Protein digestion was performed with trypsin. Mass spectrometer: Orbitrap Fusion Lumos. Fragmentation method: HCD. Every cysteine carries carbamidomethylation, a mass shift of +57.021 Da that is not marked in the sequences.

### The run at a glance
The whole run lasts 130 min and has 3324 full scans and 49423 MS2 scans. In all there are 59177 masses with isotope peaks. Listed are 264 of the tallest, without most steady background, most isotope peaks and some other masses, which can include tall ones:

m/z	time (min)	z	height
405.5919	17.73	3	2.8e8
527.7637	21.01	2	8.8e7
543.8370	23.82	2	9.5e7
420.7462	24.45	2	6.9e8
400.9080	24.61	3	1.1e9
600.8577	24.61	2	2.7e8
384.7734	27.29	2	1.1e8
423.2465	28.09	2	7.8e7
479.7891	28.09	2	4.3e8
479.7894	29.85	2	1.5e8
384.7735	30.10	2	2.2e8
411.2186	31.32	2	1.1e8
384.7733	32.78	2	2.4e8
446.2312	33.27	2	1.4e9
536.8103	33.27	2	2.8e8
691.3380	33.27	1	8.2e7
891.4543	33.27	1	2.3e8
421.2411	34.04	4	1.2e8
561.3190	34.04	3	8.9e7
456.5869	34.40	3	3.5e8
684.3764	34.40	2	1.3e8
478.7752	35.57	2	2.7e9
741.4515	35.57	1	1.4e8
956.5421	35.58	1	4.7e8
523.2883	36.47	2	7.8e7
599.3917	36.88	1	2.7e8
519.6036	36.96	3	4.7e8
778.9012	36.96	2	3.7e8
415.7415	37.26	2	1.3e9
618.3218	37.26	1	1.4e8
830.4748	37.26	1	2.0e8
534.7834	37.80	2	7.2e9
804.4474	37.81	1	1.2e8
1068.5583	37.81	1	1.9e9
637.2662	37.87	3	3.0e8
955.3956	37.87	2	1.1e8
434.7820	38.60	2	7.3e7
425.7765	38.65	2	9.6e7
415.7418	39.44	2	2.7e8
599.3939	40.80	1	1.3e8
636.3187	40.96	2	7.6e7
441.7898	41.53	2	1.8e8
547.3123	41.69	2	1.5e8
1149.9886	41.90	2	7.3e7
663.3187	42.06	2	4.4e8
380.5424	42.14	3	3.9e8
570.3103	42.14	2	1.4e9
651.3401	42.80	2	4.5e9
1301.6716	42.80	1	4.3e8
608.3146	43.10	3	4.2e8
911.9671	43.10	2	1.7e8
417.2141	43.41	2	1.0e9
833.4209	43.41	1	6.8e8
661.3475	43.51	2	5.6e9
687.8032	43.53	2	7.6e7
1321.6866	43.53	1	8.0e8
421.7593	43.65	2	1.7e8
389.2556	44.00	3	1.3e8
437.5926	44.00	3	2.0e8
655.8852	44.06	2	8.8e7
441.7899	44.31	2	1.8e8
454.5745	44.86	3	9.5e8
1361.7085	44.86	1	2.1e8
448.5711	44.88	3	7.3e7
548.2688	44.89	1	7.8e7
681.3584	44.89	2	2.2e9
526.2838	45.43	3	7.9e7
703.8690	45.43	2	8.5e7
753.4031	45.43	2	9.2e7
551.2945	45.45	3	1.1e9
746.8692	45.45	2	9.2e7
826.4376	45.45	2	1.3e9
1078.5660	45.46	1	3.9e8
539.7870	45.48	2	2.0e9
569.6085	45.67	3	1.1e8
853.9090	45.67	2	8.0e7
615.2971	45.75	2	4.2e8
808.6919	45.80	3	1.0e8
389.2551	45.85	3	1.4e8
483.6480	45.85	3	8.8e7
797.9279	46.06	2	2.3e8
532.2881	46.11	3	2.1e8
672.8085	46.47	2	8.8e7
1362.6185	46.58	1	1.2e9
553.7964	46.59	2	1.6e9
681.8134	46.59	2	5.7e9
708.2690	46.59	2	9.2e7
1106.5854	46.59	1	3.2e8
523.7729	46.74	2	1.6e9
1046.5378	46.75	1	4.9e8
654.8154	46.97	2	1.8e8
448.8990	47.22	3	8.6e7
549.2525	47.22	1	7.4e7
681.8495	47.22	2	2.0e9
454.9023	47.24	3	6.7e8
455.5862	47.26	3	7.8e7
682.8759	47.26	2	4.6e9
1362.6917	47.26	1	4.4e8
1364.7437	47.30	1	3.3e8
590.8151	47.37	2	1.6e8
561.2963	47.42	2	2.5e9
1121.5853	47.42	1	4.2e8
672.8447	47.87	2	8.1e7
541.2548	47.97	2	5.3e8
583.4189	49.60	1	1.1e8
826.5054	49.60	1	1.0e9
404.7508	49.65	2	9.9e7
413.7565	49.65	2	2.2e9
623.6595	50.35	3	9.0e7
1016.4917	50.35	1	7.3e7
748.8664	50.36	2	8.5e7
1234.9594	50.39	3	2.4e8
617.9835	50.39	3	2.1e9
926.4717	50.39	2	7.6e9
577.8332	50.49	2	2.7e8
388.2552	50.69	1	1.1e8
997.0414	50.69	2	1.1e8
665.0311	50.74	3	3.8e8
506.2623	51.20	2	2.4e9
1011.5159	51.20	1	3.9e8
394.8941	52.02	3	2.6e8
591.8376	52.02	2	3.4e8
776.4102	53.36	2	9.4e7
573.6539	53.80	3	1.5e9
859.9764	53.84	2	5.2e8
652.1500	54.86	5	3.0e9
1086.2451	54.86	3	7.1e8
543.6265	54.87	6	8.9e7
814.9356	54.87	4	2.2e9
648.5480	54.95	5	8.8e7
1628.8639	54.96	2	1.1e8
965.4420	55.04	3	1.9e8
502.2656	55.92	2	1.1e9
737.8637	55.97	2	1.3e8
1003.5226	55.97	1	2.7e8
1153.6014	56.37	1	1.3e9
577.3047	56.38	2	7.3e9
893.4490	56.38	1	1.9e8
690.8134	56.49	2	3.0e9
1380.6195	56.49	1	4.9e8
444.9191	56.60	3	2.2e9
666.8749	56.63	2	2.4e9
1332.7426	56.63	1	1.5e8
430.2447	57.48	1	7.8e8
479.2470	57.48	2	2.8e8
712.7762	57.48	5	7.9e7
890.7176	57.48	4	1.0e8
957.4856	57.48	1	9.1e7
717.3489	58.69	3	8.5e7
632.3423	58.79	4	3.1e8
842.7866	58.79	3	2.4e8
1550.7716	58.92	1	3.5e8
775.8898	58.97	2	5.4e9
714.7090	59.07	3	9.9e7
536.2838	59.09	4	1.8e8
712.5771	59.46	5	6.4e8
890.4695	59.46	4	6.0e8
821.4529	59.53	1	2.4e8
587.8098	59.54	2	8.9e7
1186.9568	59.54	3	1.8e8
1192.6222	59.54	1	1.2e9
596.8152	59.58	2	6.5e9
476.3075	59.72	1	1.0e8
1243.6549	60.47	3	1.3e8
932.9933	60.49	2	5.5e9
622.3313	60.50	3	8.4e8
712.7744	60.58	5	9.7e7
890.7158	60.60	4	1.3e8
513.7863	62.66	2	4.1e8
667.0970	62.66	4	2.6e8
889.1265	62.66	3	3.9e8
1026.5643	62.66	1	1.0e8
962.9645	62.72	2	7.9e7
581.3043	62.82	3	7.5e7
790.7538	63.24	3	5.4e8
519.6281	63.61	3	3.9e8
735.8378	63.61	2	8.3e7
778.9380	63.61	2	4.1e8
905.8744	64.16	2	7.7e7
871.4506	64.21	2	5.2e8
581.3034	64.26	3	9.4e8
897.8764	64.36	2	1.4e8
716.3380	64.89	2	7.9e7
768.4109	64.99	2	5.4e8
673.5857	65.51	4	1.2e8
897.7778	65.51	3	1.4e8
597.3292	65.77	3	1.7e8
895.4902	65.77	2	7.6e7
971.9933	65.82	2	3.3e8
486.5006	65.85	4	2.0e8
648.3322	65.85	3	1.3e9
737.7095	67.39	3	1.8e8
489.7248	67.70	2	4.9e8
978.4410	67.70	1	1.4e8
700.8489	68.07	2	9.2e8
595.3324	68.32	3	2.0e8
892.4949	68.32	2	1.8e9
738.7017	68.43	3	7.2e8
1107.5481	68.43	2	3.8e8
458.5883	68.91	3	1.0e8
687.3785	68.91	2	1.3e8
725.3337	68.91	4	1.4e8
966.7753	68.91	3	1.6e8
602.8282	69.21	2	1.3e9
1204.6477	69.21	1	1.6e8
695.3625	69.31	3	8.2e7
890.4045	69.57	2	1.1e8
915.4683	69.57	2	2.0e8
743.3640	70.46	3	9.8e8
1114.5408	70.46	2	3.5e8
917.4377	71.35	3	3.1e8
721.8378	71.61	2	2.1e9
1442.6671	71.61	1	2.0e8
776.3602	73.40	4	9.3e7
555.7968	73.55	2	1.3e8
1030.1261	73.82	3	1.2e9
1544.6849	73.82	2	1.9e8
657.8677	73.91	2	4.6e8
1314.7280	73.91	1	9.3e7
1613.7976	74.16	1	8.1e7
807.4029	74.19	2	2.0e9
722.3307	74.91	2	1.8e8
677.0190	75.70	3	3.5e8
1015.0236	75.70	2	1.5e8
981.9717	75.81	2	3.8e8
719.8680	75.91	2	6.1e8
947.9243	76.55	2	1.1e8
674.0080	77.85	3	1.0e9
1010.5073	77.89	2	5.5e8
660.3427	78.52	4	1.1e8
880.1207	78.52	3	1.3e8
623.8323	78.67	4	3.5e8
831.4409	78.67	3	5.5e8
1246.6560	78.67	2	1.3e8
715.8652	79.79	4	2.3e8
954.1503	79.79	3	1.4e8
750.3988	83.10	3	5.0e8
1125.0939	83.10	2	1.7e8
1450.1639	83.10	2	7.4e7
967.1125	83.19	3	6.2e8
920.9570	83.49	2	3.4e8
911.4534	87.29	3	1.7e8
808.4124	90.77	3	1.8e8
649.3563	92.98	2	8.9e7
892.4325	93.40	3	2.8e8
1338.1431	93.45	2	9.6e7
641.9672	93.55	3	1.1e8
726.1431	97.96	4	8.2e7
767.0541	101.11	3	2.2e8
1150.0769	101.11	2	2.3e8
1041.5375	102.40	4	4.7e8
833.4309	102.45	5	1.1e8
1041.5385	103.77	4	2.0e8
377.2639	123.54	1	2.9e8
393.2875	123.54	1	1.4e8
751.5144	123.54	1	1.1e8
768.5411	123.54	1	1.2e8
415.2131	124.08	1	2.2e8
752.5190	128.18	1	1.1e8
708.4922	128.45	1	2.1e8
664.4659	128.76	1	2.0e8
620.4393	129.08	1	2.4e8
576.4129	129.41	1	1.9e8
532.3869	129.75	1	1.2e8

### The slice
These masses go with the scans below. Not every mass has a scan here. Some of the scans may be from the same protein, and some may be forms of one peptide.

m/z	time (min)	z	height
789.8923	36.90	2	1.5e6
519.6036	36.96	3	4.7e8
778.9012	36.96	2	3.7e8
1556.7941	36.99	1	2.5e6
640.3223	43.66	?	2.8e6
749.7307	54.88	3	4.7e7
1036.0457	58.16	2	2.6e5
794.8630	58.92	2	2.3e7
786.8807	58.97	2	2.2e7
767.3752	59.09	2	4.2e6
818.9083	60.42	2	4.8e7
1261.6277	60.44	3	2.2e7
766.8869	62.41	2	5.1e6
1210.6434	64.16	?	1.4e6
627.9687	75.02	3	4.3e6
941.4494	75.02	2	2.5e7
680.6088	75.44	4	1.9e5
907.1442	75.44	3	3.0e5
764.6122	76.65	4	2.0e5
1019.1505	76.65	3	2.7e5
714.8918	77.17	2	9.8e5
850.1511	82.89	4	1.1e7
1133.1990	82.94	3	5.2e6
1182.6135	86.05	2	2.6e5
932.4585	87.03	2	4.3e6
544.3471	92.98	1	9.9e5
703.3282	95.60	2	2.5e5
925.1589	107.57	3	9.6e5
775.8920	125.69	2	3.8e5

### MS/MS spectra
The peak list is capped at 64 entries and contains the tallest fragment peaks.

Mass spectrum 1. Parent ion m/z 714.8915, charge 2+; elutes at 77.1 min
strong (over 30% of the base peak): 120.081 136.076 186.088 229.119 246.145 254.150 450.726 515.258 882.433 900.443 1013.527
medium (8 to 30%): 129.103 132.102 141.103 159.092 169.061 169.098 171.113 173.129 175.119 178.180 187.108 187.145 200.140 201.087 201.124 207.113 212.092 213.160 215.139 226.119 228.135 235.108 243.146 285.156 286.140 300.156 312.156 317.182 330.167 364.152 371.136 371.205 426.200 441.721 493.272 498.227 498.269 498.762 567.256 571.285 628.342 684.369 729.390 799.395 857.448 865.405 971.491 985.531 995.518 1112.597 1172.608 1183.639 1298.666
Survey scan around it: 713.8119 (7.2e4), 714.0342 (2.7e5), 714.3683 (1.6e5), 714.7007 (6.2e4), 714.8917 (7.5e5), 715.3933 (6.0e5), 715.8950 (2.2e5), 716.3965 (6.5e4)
Sequence: NKQAELDTLVANL, almost certain
Marked peaks: {"132.10": "y1+", "171.11": "int VA", "186.09": "int AN", "187.15": "int TL-CO", "201.09": "int AE", "213.16": "int LV", "215.14": "int TL", "226.12": "b2-NH3+", "228.14": "y2-H2O+", "229.12": "y2-NH3+", "243.15": "b2+", "246.15": "y2+", "285.16": "int VAN", "300.16": "y3-NH3+", "312.16": "int LDT-H2O", "317.18": "y3+", "330.17": "int LDT", "371.21": "b3+", "441.72": "b8-H2O++", "450.73": "b8++", "571.29": "b5+", "684.37": "b6+", "799.40": "b7+", "882.43": "b8-H2O+", "900.44": "b8+", "985.53": "a9+", "995.52": "b9-H2O+", "1013.53": "b9+", "1112.60": "b10+", "1183.64": "b11+"}

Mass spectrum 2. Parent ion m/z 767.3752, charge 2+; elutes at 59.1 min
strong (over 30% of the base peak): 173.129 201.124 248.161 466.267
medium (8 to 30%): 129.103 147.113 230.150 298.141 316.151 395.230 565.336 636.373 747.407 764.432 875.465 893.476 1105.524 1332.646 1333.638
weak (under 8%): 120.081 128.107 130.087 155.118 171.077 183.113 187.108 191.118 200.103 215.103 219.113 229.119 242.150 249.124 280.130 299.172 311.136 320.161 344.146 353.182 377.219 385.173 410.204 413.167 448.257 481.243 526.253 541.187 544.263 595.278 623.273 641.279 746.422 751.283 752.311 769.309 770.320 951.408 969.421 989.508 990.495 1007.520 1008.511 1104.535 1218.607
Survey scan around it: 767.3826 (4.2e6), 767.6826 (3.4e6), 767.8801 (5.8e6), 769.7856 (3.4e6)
Sequence: TVDLDN(-nh3)EQAVAFTK, more likely than not
Marked peaks: {"120.08": "immonium F", "129.10": "y1-H2O+", "130.09": "y1-NH3+", "147.11": "y1+", "173.13": "a2+", "183.11": "b2-H2O+", "187.11": "int VD-CO", "191.12": "int AF-CO", "200.10": "int QA", "201.12": "b2+", "215.10": "int VD", "219.11": "int AF", "229.12": "int DL", "230.15": "y2-H2O+", "242.15": "int AVA", "248.16": "y2+", "249.12": "int FT", "298.14": "b3-H2O+", "299.17": "int QAV", "316.15": "b3+", "320.16": "int AFT", "344.15": "int DLD", "377.22": "y3-H2O+", "395.23": "y3+", "448.26": "y4-H2O+", "466.27": "y4+", "526.25": "b5-H2O+", "544.26": "b5+", "565.34": "y5+", "623.27": "b6-H2O+", "636.37": "y6+", "641.28": "b6+", "746.42": "y7-H2O+", "747.41": "y7-NH3+", "752.31": "b7-H2O+", "764.43": "y7+", "770.32": "b7+", "875.47": "y8-H2O+", "893.48": "y8+", "951.41": "b9-H2O+", "969.42": "b9+", "990.50": "y9+", "1105.52": "y10+", "1218.61": "y11+", "1333.64": "y12+"}

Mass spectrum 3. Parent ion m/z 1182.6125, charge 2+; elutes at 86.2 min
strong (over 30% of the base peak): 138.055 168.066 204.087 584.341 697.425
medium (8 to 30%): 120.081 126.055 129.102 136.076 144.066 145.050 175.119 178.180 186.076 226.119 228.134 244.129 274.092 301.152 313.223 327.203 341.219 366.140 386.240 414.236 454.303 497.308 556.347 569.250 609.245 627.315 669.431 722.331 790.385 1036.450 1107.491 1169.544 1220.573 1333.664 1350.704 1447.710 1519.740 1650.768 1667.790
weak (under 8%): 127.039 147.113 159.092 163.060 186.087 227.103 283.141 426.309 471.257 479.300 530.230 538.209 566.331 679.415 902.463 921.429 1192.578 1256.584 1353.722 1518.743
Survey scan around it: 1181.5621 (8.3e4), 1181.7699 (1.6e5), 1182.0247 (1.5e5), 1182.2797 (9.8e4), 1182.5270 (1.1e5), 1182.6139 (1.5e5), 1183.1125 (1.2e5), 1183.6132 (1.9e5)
Sequence: DKGIGLIPTVNSPGHMDAILNAM, highly likely
Marked peaks: {"226.12": "b2-H2O+", "227.10": "b2-NH3+", "228.13": "int GIG", "244.13": "b2+", "283.14": "b3-H2O+", "301.15": "b3+", "341.22": "int ILN", "386.24": "a4+", "414.24": "b4+", "471.26": "b5+", "538.21": "int PGHMD", "556.35": "a6+", "566.33": "b6-H2O+", "584.34": "b6+", "609.25": "int PGHMDA", "669.43": "a7+", "679.42": "b7-H2O+", "697.43": "b7+", "902.46": "b18++", "1169.54": "y11+", "1256.58": "y12+", "1650.77": "y16-NH3+", "1667.79": "y16+"}

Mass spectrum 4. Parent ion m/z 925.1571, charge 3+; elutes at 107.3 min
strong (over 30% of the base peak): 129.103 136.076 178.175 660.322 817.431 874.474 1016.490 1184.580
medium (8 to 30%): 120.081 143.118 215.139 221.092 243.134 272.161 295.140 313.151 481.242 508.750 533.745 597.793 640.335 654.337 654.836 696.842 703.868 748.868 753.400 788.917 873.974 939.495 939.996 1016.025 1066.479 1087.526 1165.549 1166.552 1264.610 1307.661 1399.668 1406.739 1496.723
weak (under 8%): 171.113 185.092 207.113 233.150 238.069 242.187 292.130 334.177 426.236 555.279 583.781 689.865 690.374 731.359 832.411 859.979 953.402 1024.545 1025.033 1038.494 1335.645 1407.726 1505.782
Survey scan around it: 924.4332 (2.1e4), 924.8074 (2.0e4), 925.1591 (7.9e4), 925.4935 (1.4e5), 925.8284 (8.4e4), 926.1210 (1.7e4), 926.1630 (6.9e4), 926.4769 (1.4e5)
Sequence: KLPETGTHDSAGLVVAGLMSTLAAYGLT, highly likely
Marked peaks: {"136.08": "immonium Y", "215.14": "y2-H2O+", "233.15": "y2+", "242.19": "b2+", "272.16": "y3-H2O+", "292.13": "int AYG", "334.18": "int YGL", "481.24": "b9-H2O++", "597.79": "b12++", "654.34": "b13++", "654.84": "b13++ iso1", "690.37": "y7-H2O+", "703.87": "b14++", "753.40": "b15++", "788.92": "b16++", "817.43": "b17++", "873.97": "b18++", "874.47": "b18++ iso1", "939.50": "b19++", "940.00": "b19++ iso1", "1025.03": "b21-NH3++", "1307.66": "b13+", "1406.74": "b14+", "1505.78": "b15+"}

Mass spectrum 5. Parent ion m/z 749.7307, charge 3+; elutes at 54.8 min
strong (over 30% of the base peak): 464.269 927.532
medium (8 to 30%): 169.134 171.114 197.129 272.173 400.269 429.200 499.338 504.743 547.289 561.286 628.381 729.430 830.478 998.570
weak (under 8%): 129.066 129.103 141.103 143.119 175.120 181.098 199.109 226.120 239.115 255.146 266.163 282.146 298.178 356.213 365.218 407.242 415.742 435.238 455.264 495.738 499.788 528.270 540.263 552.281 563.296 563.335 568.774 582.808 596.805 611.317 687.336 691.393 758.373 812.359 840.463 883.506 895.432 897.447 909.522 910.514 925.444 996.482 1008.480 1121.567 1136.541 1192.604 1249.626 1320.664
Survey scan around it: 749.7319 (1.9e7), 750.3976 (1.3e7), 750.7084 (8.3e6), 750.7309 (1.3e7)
Sequence: GAPVTHKGDESGLAPTTEVKPR, almost certain
Marked peaks: {"129.07": "b2+", "143.12": "int GL-CO", "169.13": "int PV-CO", "171.11": "int GL", "175.12": "y1+", "181.10": "int PT-H2O", "197.13": "int PV", "199.11": "int PT", "226.12": "b3+", "239.12": "int TH", "255.15": "y2-NH3+", "266.16": "int HK", "272.17": "y2+", "298.18": "int PVT", "356.21": "y6-H2O++", "365.22": "y6++", "400.27": "y3+", "415.74": "y7++", "429.20": "int PTTE", "435.24": "int PVTH", "455.26": "y8-H2O++", "464.27": "y8++", "499.34": "y4+", "499.79": "y9++", "528.27": "int PTTEV", "540.26": "b11++", "563.30": "b6+", "563.34": "int PVTHK", "568.77": "b12++", "628.38": "y5+", "691.39": "b7+", "729.43": "y6+", "830.48": "y7+", "909.52": "y8-H2O+", "927.53": "y8+", "998.57": "y9+", "1136.54": "b12+", "1249.63": "b13+", "1320.66": "b14+"}

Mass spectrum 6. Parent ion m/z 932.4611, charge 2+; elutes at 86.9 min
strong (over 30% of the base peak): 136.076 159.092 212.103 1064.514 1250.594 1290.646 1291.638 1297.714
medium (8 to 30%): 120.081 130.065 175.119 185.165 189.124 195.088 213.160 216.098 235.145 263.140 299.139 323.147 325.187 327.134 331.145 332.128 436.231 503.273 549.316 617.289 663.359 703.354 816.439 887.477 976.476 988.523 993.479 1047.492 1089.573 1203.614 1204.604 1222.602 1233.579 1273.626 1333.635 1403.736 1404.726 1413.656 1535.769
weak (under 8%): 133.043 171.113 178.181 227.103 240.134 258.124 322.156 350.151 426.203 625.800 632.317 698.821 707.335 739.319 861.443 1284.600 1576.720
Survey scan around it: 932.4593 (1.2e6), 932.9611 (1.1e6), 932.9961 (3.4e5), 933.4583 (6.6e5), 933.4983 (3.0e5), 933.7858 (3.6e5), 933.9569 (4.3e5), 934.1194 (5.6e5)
Sequence: GHQILNTNDAWYYVLG, almost certain
Marked peaks: {"136.08": "immonium Y", "159.09": "immonium W", "171.11": "y2-H2O+", "185.17": "int VL-CO", "189.12": "y2+", "195.09": "b2+", "213.16": "int VL", "216.10": "int NT", "235.15": "int YV-CO", "258.12": "int AW", "263.14": "int YV", "299.14": "int YY-CO", "322.16": "int WY-CO", "323.15": "b3+", "327.13": "int YY", "350.15": "int WY", "426.20": "int YYV", "436.23": "b4+", "549.32": "b5+", "617.29": "b11-NH3++", "625.80": "b11++", "663.36": "b6+", "698.82": "b12-NH3++", "707.34": "b12++", "993.48": "b9+", "1047.49": "b10-NH3+", "1064.51": "b10+", "1222.60": "a11+", "1250.59": "b11+", "1413.66": "b12+", "1576.72": "b13+"}

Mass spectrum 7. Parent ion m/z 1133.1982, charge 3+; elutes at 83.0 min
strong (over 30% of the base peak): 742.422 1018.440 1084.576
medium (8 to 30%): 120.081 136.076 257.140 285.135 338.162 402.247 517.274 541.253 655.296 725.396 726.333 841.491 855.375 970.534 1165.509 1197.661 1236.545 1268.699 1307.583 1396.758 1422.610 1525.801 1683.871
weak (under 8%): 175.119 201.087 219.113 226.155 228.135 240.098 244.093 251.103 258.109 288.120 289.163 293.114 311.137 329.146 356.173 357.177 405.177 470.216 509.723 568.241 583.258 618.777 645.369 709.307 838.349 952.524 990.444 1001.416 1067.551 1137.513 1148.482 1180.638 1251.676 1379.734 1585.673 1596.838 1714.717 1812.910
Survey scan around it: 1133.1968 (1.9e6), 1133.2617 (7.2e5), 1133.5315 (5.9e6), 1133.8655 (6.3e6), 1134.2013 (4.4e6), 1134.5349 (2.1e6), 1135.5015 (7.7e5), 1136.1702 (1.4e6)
Sequence: HFANANAEYFAADYESAEQALNEVPKDLNR, almost certain
Marked peaks: {"120.08": "immonium F", "136.08": "immonium Y", "175.12": "y1+", "201.09": "int AE", "219.11": "int FA", "226.16": "int PK", "228.14": "int LN", "240.10": "int EQ-H2O", "244.09": "int NE", "257.14": "a2+", "258.11": "int EQ", "285.14": "b2+", "288.12": "int ESA", "289.16": "y2+", "293.11": "int EY", "311.14": "int AEQ-H2O", "329.15": "int AEQ", "338.16": "b3-H2O+", "356.17": "b3+", "357.18": "int LNE", "402.25": "y3+", "405.18": "int FAAD", "470.22": "b4+", "509.72": "b9++", "517.27": "y4+", "541.25": "b5+", "583.26": "b10++", "618.78": "b11++", "645.37": "y5+", "655.30": "b6+", "709.31": "b7-NH3+", "725.40": "y6-NH3+", "726.33": "b7+", "742.42": "y6+", "838.35": "b8-NH3+", "841.49": "y7+", "855.38": "b8+", "952.52": "y8-H2O+", "970.53": "y8+", "990.44": "a9+", "1001.42": "b18++", "1018.44": "b9+", "1067.55": "y9-NH3+", "1084.58": "y9+", "1137.51": "a10+", "1148.48": "b10-NH3+", "1165.51": "b10+", "1180.64": "y10-NH3+", "1197.66": "y10+", "1236.55": "b11+", "1251.68": "y11-NH3+", "1268.70": "y11+", "1307.58": "b12+", "1379.73": "y12-NH3+", "1396.76": "y12+", "1422.61": "b13+", "1525.80": "y13+", "1585.67": "b14+", "1596.84": "y14+", "1683.87": "y15+", "1714.72": "b15+", "1812.91": "y16+"}

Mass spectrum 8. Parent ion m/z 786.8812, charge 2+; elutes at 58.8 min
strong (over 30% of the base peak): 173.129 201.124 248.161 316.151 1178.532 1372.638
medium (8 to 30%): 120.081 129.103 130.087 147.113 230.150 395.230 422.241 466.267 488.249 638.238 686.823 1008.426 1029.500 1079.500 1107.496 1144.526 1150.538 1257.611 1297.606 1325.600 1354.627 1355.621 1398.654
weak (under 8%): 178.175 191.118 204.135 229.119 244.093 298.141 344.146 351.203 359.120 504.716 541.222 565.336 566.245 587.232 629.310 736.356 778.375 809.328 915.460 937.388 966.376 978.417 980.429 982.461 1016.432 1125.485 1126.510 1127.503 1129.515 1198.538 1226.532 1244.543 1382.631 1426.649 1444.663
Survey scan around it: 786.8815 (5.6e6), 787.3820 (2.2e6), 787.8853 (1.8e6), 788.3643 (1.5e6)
Sequence: TVDLDNEQAVAFTK plus a sodium ion in place of a proton (+21.982 Da), site not determined, highly likely
Marked peaks: {"120.08": "immonium F", "129.10": "y1-H2O+", "130.09": "y1-NH3+", "147.11": "y1+", "173.13": "a2+", "201.12": "b2+", "229.12": "int DL", "230.15": "y2-H2O+", "244.09": "int NE", "248.16": "y2+", "298.14": "b3-H2O+", "316.15": "b3+", "395.23": "y3+", "466.27": "y4+", "565.34": "y5+", "566.25": "b5+", "629.31": "y11++", "686.82": "y12++", "736.36": "y13++", "778.38": "parent-NH3++", "809.33": "b7+", "937.39": "b8+", "980.43": "a9+", "1008.43": "b9+", "1079.50": "a10+", "1107.50": "b10+", "1126.51": "y10-H2O+", "1127.50": "y10-NH3+", "1144.53": "y10+", "1150.54": "a11+", "1178.53": "b11+", "1257.61": "y11+", "1297.61": "a12+", "1325.60": "b12+", "1354.63": "y12-H2O+", "1355.62": "y12-NH3+", "1372.64": "y12+", "1398.65": "a13+", "1426.65": "b13+"}

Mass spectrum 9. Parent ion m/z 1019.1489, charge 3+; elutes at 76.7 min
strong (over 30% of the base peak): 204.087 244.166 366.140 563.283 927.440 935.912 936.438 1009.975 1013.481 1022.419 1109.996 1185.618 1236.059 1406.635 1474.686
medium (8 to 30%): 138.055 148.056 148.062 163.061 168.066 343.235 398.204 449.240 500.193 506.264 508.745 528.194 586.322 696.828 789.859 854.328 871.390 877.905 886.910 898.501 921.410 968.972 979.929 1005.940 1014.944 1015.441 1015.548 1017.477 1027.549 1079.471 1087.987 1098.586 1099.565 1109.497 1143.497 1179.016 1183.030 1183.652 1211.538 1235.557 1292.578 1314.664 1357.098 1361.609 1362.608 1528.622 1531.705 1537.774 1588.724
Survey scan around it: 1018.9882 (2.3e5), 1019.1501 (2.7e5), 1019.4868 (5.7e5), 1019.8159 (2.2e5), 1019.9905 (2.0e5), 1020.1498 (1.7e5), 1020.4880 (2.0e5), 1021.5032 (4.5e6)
Sequence: RHFANANAEYFAADYESAEQALNEVPK, almost certain
Marked peaks: {"244.17": "y2+", "343.24": "y3+", "586.32": "y5+", "696.83": "b12++", "789.86": "b14++", "871.39": "b15++", "898.50": "y8+", "935.91": "b16++", "1005.94": "b18-H2O++", "1013.48": "parent-NH3+++", "1014.94": "b18++", "1015.44": "b18++ iso1", "1027.55": "y9+", "1079.47": "b19++", "1098.59": "y10+", "1143.50": "b20++", "1179.02": "b21++", "1185.62": "y11+", "1235.56": "b22++", "1236.06": "b22++ iso1", "1292.58": "b23++", "1314.66": "y12+", "1357.10": "b24++", "1406.64": "b25++"}

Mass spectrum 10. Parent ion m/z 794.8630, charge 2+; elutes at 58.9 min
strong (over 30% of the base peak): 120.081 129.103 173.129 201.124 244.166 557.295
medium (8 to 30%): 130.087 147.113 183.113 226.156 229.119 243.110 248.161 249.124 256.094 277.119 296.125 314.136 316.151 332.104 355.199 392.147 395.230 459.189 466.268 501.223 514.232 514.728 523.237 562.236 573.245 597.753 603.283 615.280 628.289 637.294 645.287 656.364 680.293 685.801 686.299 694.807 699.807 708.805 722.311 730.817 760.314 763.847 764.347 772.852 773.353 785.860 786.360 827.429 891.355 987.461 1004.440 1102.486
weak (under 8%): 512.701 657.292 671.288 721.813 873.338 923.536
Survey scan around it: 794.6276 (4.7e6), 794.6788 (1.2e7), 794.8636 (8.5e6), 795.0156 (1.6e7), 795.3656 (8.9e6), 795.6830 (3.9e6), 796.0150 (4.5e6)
Sequence: unknown

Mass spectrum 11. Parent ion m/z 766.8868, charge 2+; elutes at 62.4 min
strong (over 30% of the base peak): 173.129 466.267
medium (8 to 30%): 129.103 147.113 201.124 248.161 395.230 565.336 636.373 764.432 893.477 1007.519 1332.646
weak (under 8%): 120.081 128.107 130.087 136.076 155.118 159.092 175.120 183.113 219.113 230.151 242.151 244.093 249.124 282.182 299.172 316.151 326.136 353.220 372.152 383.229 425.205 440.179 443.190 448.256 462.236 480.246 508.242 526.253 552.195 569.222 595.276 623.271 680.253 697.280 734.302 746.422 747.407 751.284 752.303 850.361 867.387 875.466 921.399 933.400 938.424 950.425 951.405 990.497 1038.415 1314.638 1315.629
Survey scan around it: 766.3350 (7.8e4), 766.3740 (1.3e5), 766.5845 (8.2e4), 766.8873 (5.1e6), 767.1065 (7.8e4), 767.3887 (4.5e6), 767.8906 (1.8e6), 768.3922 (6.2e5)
Relative to scan 8, this peptide measures about 39.99 Da lighter. The peaks in common include that scan's b2+, b3+, y1+, y2+, y3+, y4+ and y5+. Shifted by that mass: that scan's b5+ to 526.25, y12+ to 1332.65.
Sequence: TVDLD(-h2o)NEQAVAFTK, more likely than not; or TVD(-h2o)LDNEQAVAFTK, less likely
The doubt is over which residue is modified.
Marked peaks (first sequence): {"120.08": "immonium F", "129.10": "y1-H2O+", "130.09": "y1-NH3+", "147.11": "y1+", "173.13": "a2+", "183.11": "b2-H2O+", "201.12": "b2+", "219.11": "int AF", "230.15": "y2-H2O+", "242.15": "int AVA", "244.09": "int NE", "248.16": "y2+", "249.12": "int FT", "299.17": "int QAV", "316.15": "b3+", "326.14": "int DLD(-h2o)", "372.15": "int NEQ", "395.23": "y3+", "425.21": "int VDLD(-h2o)", "440.18": "int DLD(-h2o)N", "443.19": "int NEQA", "448.26": "y4-H2O+", "466.27": "y4+", "508.24": "b5-H2O+", "526.25": "b5+", "565.34": "y5+", "623.27": "b6-NH3+", "636.37": "y6+", "746.42": "y7-H2O+", "747.41": "y7-NH3+", "764.43": "y7+", "875.47": "y8-H2O+", "893.48": "y8+", "950.43": "b9-H2O+", "951.41": "b9-NH3+", "990.50": "y9-NH3+", "1007.52": "y9+", "1314.64": "y12-H2O+", "1315.63": "y12-NH3+", "1332.65": "y12+"}

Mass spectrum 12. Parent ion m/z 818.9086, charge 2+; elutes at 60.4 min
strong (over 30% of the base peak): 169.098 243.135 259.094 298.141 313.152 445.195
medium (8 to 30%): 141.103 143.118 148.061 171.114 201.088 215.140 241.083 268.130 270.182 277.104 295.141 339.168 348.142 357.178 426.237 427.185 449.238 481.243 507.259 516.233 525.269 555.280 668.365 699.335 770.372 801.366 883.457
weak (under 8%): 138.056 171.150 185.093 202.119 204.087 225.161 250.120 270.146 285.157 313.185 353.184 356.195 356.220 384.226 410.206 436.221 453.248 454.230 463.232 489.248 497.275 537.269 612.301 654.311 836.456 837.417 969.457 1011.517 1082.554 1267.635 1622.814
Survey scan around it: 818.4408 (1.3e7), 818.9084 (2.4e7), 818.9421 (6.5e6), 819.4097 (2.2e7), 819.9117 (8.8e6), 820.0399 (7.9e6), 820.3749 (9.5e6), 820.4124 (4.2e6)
Sequence: LEIPSQPAPSTAPAEE, almost certain
Marked peaks: {"148.06": "y1+", "215.14": "a2+", "243.14": "b2+", "259.09": "y2-H2O+", "270.15": "int TAP", "277.10": "y2+", "295.14": "int PSQ-H2O", "298.14": "int PAE", "313.15": "int PSQ", "348.14": "y3+", "353.18": "int PAPS", "356.22": "b3+", "357.18": "int APST", "410.21": "int PSQP", "426.24": "int IPSQ", "427.19": "y4-H2O+", "445.20": "y4+", "454.23": "int PAPST", "481.24": "int PSQPA", "516.23": "y5+", "525.27": "int PAPSTA", "668.37": "b6+", "801.37": "y8+", "836.46": "b8+", "969.46": "y10+"}

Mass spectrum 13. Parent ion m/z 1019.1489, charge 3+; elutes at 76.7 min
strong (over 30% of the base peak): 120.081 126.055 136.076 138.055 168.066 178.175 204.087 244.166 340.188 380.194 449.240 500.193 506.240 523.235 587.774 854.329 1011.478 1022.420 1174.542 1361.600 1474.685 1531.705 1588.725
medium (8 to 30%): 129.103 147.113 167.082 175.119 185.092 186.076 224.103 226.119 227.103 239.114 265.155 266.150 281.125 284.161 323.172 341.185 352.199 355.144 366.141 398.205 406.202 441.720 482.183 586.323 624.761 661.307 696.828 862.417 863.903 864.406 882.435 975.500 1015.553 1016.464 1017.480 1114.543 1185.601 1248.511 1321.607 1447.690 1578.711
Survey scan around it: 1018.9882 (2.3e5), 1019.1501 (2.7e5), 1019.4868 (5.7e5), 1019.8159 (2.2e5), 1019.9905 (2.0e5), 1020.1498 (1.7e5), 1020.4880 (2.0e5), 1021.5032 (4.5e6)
The same precursor as scan 9 and at about the same time. Recurring here: scan 9's b12++, y2+ and y5+.
Sequence: RHFANANAEYFAADYESAEQALNEVPK, highly likely
Marked peaks: {"120.08": "immonium F", "129.10": "y1-H2O+", "136.08": "immonium Y", "147.11": "y1+", "244.17": "y2+", "406.20": "b7++", "441.72": "b8++", "506.24": "b9++", "586.32": "y5+", "587.77": "b10++", "661.31": "b11++", "696.83": "b12++", "882.44": "b8+", "1011.48": "b9+", "1174.54": "b10+", "1321.61": "b11+", "1578.71": "b14+"}

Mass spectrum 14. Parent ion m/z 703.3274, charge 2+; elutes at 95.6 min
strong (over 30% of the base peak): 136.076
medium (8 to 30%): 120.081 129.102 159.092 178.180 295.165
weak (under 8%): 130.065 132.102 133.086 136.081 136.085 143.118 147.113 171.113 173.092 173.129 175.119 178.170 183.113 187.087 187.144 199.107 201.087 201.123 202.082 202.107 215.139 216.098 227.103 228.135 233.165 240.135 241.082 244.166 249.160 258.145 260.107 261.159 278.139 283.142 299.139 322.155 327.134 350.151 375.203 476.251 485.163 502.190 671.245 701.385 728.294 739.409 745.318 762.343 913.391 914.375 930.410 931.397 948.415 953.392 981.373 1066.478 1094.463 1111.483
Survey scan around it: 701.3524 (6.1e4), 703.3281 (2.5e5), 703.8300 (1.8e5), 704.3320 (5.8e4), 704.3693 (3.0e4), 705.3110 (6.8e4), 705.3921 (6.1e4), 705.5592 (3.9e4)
Sequence: FLNTNGDWYYI, almost certain
Marked peaks: {"120.08": "immonium F", "132.10": "y1+", "136.08": "immonium Y", "159.09": "immonium W", "216.10": "int NT", "228.14": "int LN", "233.17": "a2+", "261.16": "b2+", "295.17": "y2+", "299.14": "int YY-CO", "322.16": "int WY-CO", "327.13": "int YY", "350.15": "int WY", "375.20": "b3+", "476.25": "b4+", "745.32": "b7-NH3+", "762.34": "b7+", "931.40": "b8-NH3+", "948.42": "b8+", "1094.46": "b9-NH3+", "1111.48": "b9+"}

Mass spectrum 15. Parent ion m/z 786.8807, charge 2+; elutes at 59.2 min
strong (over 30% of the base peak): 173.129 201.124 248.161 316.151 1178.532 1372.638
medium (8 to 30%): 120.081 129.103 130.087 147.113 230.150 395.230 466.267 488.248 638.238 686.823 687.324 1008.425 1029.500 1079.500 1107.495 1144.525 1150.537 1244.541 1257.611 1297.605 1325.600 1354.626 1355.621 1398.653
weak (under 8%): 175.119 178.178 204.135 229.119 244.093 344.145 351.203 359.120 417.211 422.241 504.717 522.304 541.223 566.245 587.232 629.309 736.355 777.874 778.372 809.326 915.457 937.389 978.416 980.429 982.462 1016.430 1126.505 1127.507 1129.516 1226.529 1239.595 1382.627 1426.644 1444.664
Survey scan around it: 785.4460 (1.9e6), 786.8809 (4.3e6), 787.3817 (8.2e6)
Same precursor as scan 8 and at about the same time. A modification may sit on another residue here, which would move the fragments between the two sites. The peaks in common include scan 8's y3+, y4+, y10+, y11+, y11++, y12+, y12++ and y13++.
Sequence: TVDLDNEQAVAFTK, carrying a sodium ion in place of a proton (+21.982 Da) at an undetermined site, highly likely
Marked peaks: {"120.08": "immonium F", "129.10": "y1-H2O+", "130.09": "y1-NH3+", "147.11": "y1+", "173.13": "a2+", "201.12": "b2+", "229.12": "int DL", "230.15": "y2-H2O+", "248.16": "y2+", "316.15": "b3+", "344.15": "int DLD", "395.23": "y3+", "466.27": "y4+", "629.31": "y11++", "686.82": "y12++", "687.32": "y12++ iso1", "736.36": "y13++", "777.87": "parent-H2O++", "778.37": "parent-NH3++", "809.33": "b7+", "915.46": "y8+", "937.39": "b8+", "980.43": "a9+", "1008.43": "b9+", "1029.50": "y9+", "1079.50": "a10+", "1107.50": "b10+", "1127.51": "y10-NH3+", "1144.53": "y10+", "1150.54": "a11+", "1178.53": "b11+", "1239.60": "y11-H2O+", "1257.61": "y11+", "1297.61": "a12+", "1325.60": "b12+", "1354.63": "y12-H2O+", "1355.62": "y12-NH3+", "1372.64": "y12+", "1398.65": "a13+", "1426.64": "b13+"}

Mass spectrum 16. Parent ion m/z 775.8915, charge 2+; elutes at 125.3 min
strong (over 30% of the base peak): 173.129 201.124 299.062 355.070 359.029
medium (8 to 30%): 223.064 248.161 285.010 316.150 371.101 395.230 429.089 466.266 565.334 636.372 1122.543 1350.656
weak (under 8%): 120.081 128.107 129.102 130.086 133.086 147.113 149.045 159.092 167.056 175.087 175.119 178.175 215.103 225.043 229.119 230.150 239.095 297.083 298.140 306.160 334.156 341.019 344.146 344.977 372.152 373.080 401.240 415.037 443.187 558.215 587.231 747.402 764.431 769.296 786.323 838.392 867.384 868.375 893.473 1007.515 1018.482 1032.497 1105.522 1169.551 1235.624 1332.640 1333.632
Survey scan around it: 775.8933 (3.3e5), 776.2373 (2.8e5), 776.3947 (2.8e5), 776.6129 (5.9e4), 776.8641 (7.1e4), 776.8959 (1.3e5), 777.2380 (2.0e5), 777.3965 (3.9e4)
Compared with scan 15, the neutral mass is about 21.98 Da lighter. Shared peaks include that scan's b2+, b3+, y1+, y2+, y3+ and y4+. Moved by the same mass: scan 15's y8+ to 893.47, y9+ to 1007.52, y10+ to 1122.54, y11+ to 1235.62, y12+ to 1350.66.
Sequence: TVDLDNEQAVAFTK, almost certain
Marked peaks: {"120.08": "immonium F", "129.10": "y1-H2O+", "130.09": "y1-NH3+", "147.11": "y1+", "173.13": "a2+", "201.12": "b2+", "215.10": "int VD", "229.12": "int DL", "230.15": "y2-H2O+", "248.16": "y2+", "298.14": "b3-H2O+", "316.15": "b3+", "344.15": "int DLD", "372.15": "int NEQ", "395.23": "y3+", "443.19": "int NEQA", "466.27": "y4+", "565.33": "y5+", "636.37": "y6+", "747.40": "y7-NH3+", "764.43": "y7+", "893.47": "y8+", "1007.52": "y9+", "1105.52": "y10-NH3+", "1122.54": "y10+", "1235.62": "y11+", "1332.64": "y12-H2O+", "1333.63": "y12-NH3+", "1350.66": "y12+"}

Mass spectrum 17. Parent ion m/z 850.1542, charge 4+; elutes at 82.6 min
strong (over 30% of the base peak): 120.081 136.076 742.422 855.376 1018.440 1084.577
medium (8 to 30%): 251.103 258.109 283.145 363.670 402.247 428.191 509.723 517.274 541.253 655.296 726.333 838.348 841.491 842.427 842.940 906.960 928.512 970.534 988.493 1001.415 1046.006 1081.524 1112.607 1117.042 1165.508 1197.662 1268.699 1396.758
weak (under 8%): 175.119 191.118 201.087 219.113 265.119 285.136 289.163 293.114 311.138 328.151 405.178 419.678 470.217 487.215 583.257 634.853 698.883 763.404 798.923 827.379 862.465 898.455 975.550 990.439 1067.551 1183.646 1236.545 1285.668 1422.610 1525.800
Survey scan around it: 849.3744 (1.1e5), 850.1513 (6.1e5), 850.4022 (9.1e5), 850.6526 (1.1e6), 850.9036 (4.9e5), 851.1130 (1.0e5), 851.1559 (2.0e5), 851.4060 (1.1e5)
Same neutral mass as scan 7, at another charge and at about the same time. Shared peaks include scan 7's y6+, y7+, y8+, y9+, y10+, y11+, y12+ and y13+.
Sequence: HFANANAEYFAADYESAEQALNEVPKDLNR, almost certain
Marked peaks: {"120.08": "immonium F", "136.08": "immonium Y", "175.12": "y1+", "191.12": "int FA-CO", "201.09": "int AE", "219.11": "int FA", "258.11": "int EQ", "265.12": "int EY-CO", "283.15": "int YF-CO", "285.14": "b2+", "289.16": "y2+", "293.11": "int EY", "311.14": "int YF", "328.15": "b6++", "363.67": "b7++", "402.25": "y3+", "405.18": "int FAAD", "419.68": "b8-NH3++", "428.19": "b8++", "470.22": "b4+", "509.72": "b9++", "517.27": "y4+", "541.25": "b5+", "583.26": "b10++", "634.85": "y11++", "655.30": "b6+", "698.88": "y12++", "726.33": "b7+", "742.42": "y6+", "763.40": "y13++", "798.92": "y14++", "827.38": "a8+", "838.35": "b8-NH3+", "841.49": "y7+", "855.38": "b8+", "898.46": "y16-NH3++", "906.96": "y16++", "970.53": "y8+", "988.49": "y17++", "990.44": "a9+", "1001.42": "b18++", "1018.44": "b9+", "1046.01": "y18++", "1067.55": "y9-NH3+", "1081.52": "y19++", "1084.58": "y9+", "1117.04": "y20++", "1165.51": "b10+", "1197.66": "y10+", "1236.55": "b11+", "1268.70": "y11+", "1396.76": "y12+", "1422.61": "b13+", "1525.80": "y13+"}

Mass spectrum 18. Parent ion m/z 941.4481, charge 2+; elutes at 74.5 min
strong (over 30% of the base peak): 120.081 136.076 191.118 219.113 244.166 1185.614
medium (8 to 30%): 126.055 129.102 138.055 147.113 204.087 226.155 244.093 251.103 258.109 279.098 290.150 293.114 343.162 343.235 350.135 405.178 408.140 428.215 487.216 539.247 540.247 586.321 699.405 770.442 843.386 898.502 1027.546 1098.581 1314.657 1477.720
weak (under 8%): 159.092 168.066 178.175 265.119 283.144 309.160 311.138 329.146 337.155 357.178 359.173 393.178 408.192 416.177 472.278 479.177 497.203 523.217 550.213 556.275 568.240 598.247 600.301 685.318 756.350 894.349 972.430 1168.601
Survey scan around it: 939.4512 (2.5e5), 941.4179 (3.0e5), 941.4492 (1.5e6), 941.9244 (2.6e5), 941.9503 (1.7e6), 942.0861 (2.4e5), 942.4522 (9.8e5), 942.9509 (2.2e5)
Compared with scan 9, the neutral mass is about 1173.54 Da lighter. Recurring here: that scan's y2+, y3+, y5+, y8+, y9+, y10+, y11+ and y12+.
Sequence: FAADYESAEQALNEVPK, almost certain
Marked peaks: {"120.08": "immonium F", "129.10": "y1-H2O+", "136.08": "immonium Y", "147.11": "y1+", "191.12": "a2+", "219.11": "b2+", "226.16": "y2-H2O+", "244.09": "int NE", "244.17": "y2+", "251.10": "int DY-CO", "258.11": "int EQ", "265.12": "int YE-CO", "279.10": "int DY", "290.15": "b3+", "293.11": "int YE", "311.14": "int AEQ-H2O", "329.15": "int AEQ", "343.16": "int NEV", "343.24": "y3+", "350.14": "int ADY", "357.18": "int LNE", "405.18": "b4+", "408.14": "int DYE", "416.18": "int SAEQ", "428.22": "int ALNE", "472.28": "y4+", "479.18": "int ADYE", "540.25": "a5+", "568.24": "b5+", "586.32": "y5+", "699.41": "y6+", "770.44": "y7+", "898.50": "y8+", "1027.55": "y9+", "1098.58": "y10+", "1185.61": "y11+", "1314.66": "y12+", "1477.72": "y13+"}

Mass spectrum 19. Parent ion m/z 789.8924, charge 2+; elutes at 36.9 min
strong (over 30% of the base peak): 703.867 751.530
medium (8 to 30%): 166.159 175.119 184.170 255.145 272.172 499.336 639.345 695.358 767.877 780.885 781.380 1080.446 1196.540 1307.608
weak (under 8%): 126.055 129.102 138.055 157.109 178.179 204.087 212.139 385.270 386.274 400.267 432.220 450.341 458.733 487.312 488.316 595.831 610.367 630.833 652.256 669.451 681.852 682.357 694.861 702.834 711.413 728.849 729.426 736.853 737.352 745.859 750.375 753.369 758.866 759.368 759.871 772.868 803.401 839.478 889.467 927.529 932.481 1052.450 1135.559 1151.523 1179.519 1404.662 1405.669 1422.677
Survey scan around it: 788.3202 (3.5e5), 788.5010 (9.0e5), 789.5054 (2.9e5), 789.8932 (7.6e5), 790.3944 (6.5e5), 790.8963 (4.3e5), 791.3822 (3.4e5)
Sequence: unknown

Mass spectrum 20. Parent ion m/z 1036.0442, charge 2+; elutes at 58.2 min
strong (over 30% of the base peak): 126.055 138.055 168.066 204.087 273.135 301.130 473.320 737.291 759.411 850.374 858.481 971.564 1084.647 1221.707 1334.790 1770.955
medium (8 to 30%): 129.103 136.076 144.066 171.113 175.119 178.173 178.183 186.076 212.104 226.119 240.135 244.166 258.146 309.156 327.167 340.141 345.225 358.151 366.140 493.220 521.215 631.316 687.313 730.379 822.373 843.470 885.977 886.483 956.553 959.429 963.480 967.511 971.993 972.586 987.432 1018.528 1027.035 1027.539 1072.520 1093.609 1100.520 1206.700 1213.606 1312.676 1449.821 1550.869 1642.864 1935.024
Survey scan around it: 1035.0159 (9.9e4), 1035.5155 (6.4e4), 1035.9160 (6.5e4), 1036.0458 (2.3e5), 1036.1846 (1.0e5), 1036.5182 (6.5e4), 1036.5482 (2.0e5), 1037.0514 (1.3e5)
Sequence: unassigned

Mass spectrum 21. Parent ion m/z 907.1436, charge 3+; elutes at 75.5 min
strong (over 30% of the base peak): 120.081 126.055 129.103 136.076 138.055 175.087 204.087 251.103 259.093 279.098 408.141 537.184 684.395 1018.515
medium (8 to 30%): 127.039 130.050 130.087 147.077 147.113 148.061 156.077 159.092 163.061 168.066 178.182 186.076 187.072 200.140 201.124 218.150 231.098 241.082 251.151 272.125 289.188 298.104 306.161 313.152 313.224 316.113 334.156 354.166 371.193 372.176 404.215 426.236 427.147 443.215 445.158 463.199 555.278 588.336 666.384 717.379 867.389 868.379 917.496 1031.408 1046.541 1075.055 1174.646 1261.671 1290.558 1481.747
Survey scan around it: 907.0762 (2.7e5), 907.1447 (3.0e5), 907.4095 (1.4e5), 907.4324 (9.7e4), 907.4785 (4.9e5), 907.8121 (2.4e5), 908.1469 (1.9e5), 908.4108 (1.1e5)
Sequence: EELAKIPTNLEGYSKESLEALDAAK, almost certain
Marked peaks: {"129.10": "y1-H2O+", "130.09": "y1-NH3+", "136.08": "immonium Y", "147.11": "y1+", "200.14": "y2-H2O+", "201.12": "y2-NH3+", "218.15": "y2+", "231.10": "a2+", "241.08": "b2-H2O+", "259.09": "b2+", "289.19": "y3+", "313.15": "int PTN", "313.22": "int LAK", "354.17": "b3-H2O+", "371.19": "int ALDA", "372.18": "b3+", "404.22": "y4+", "426.24": "int IPTN", "443.22": "b4+", "555.28": "int PTNLE", "588.34": "y6+", "666.38": "b6-H2O+", "684.40": "b6+", "717.38": "y7+", "917.50": "y9+", "1018.52": "y19++", "1046.54": "y10+", "1075.06": "y20++", "1261.67": "y12+", "1481.75": "y14+"}

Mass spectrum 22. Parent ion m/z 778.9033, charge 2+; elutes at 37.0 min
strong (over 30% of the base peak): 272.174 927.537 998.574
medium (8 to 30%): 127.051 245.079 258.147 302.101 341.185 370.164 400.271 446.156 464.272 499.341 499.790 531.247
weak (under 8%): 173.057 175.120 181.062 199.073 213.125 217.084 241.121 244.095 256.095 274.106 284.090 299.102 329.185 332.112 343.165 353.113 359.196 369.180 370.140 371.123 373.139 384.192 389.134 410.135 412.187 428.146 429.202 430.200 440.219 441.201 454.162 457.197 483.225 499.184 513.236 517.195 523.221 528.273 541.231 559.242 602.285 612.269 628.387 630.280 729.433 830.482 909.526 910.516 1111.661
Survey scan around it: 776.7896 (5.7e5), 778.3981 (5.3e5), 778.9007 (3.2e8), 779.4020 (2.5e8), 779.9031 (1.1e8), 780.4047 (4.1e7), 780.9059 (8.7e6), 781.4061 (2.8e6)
Against scan 5, the neutral mass is about 690.38 Da lighter. Recurring here: scan 5's y4+, y5+, y6+, y7+, y8+, y8++, y9+ and y9++. Moved by the same mass: that scan's b12+ to 446.16 (b5+ here), b13+ to 559.24 (b6+ here), b14+ to 630.28 (b7+ here).
Sequence: GDESGLAPTTEVKPR, almost certain
Marked peaks: {"173.06": "b2+", "175.12": "y1+", "199.07": "int ES-H2O", "217.08": "int ES", "245.08": "int DE", "258.15": "int SGL", "272.17": "y2+", "274.11": "a3+", "284.09": "b3-H2O+", "302.10": "b3+", "329.19": "int SGLA", "332.11": "int DES", "371.12": "b4-H2O+", "389.13": "b4+", "400.27": "y3+", "428.15": "b5-H2O+", "429.20": "int PTTE", "446.16": "b5+", "464.27": "y8++", "499.34": "y4+", "499.79": "y9++", "528.27": "int PTTEV", "531.25": "a6+", "541.23": "b6-H2O+", "559.24": "b6+", "602.29": "a7+", "612.27": "b7-H2O+", "628.39": "y5+", "630.28": "b7+", "729.43": "y6+", "830.48": "y7+", "909.53": "y8-H2O+", "910.52": "y8-NH3+", "927.54": "y8+", "998.57": "y9+", "1111.66": "y10+"}

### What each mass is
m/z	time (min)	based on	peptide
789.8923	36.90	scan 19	unknown
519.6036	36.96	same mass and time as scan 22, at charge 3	GDESGLAPTTEVKPR
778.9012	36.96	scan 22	GDESGLAPTTEVKPR
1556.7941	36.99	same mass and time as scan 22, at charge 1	GDESGLAPTTEVKPR
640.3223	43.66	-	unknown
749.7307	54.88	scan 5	GAPVTHKGDESGLAPTTEVKPR
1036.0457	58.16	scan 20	unknown
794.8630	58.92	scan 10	unknown
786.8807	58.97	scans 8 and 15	TVDLDNEQAVAFTK with a sodium ion in place of a proton (+21.982 Da) (unlocalised)
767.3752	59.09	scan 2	TVDLDN(-nh3)EQAVAFTK (uncertain)
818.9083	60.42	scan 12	LEIPSQPAPSTAPAEE
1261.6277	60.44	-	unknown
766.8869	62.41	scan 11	TVDLD(-h2o)NEQAVAFTK (site uncertain)
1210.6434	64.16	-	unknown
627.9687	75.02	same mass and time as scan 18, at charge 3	FAADYESAEQALNEVPK
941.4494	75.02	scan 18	FAADYESAEQALNEVPK
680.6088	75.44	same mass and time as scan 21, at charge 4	EELAKIPTNLEGYSKESLEALDAAK
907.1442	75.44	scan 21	EELAKIPTNLEGYSKESLEALDAAK
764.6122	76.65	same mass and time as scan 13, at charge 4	RHFANANAEYFAADYESAEQALNEVPK
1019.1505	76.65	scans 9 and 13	RHFANANAEYFAADYESAEQALNEVPK
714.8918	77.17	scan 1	NKQAELDTLVANL
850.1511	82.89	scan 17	HFANANAEYFAADYESAEQALNEVPKDLNR
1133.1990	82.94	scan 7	HFANANAEYFAADYESAEQALNEVPKDLNR
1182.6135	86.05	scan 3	DKGIGLIPTVNSPGHMDAILNAM
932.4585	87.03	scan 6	GHQILNTNDAWYYVLG
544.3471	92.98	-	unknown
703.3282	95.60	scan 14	FLNTNGDWYYI
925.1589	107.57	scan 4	KLPETGTHDSAGLVVAGLMSTLAAYGLT
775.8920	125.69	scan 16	TVDLDNEQAVAFTK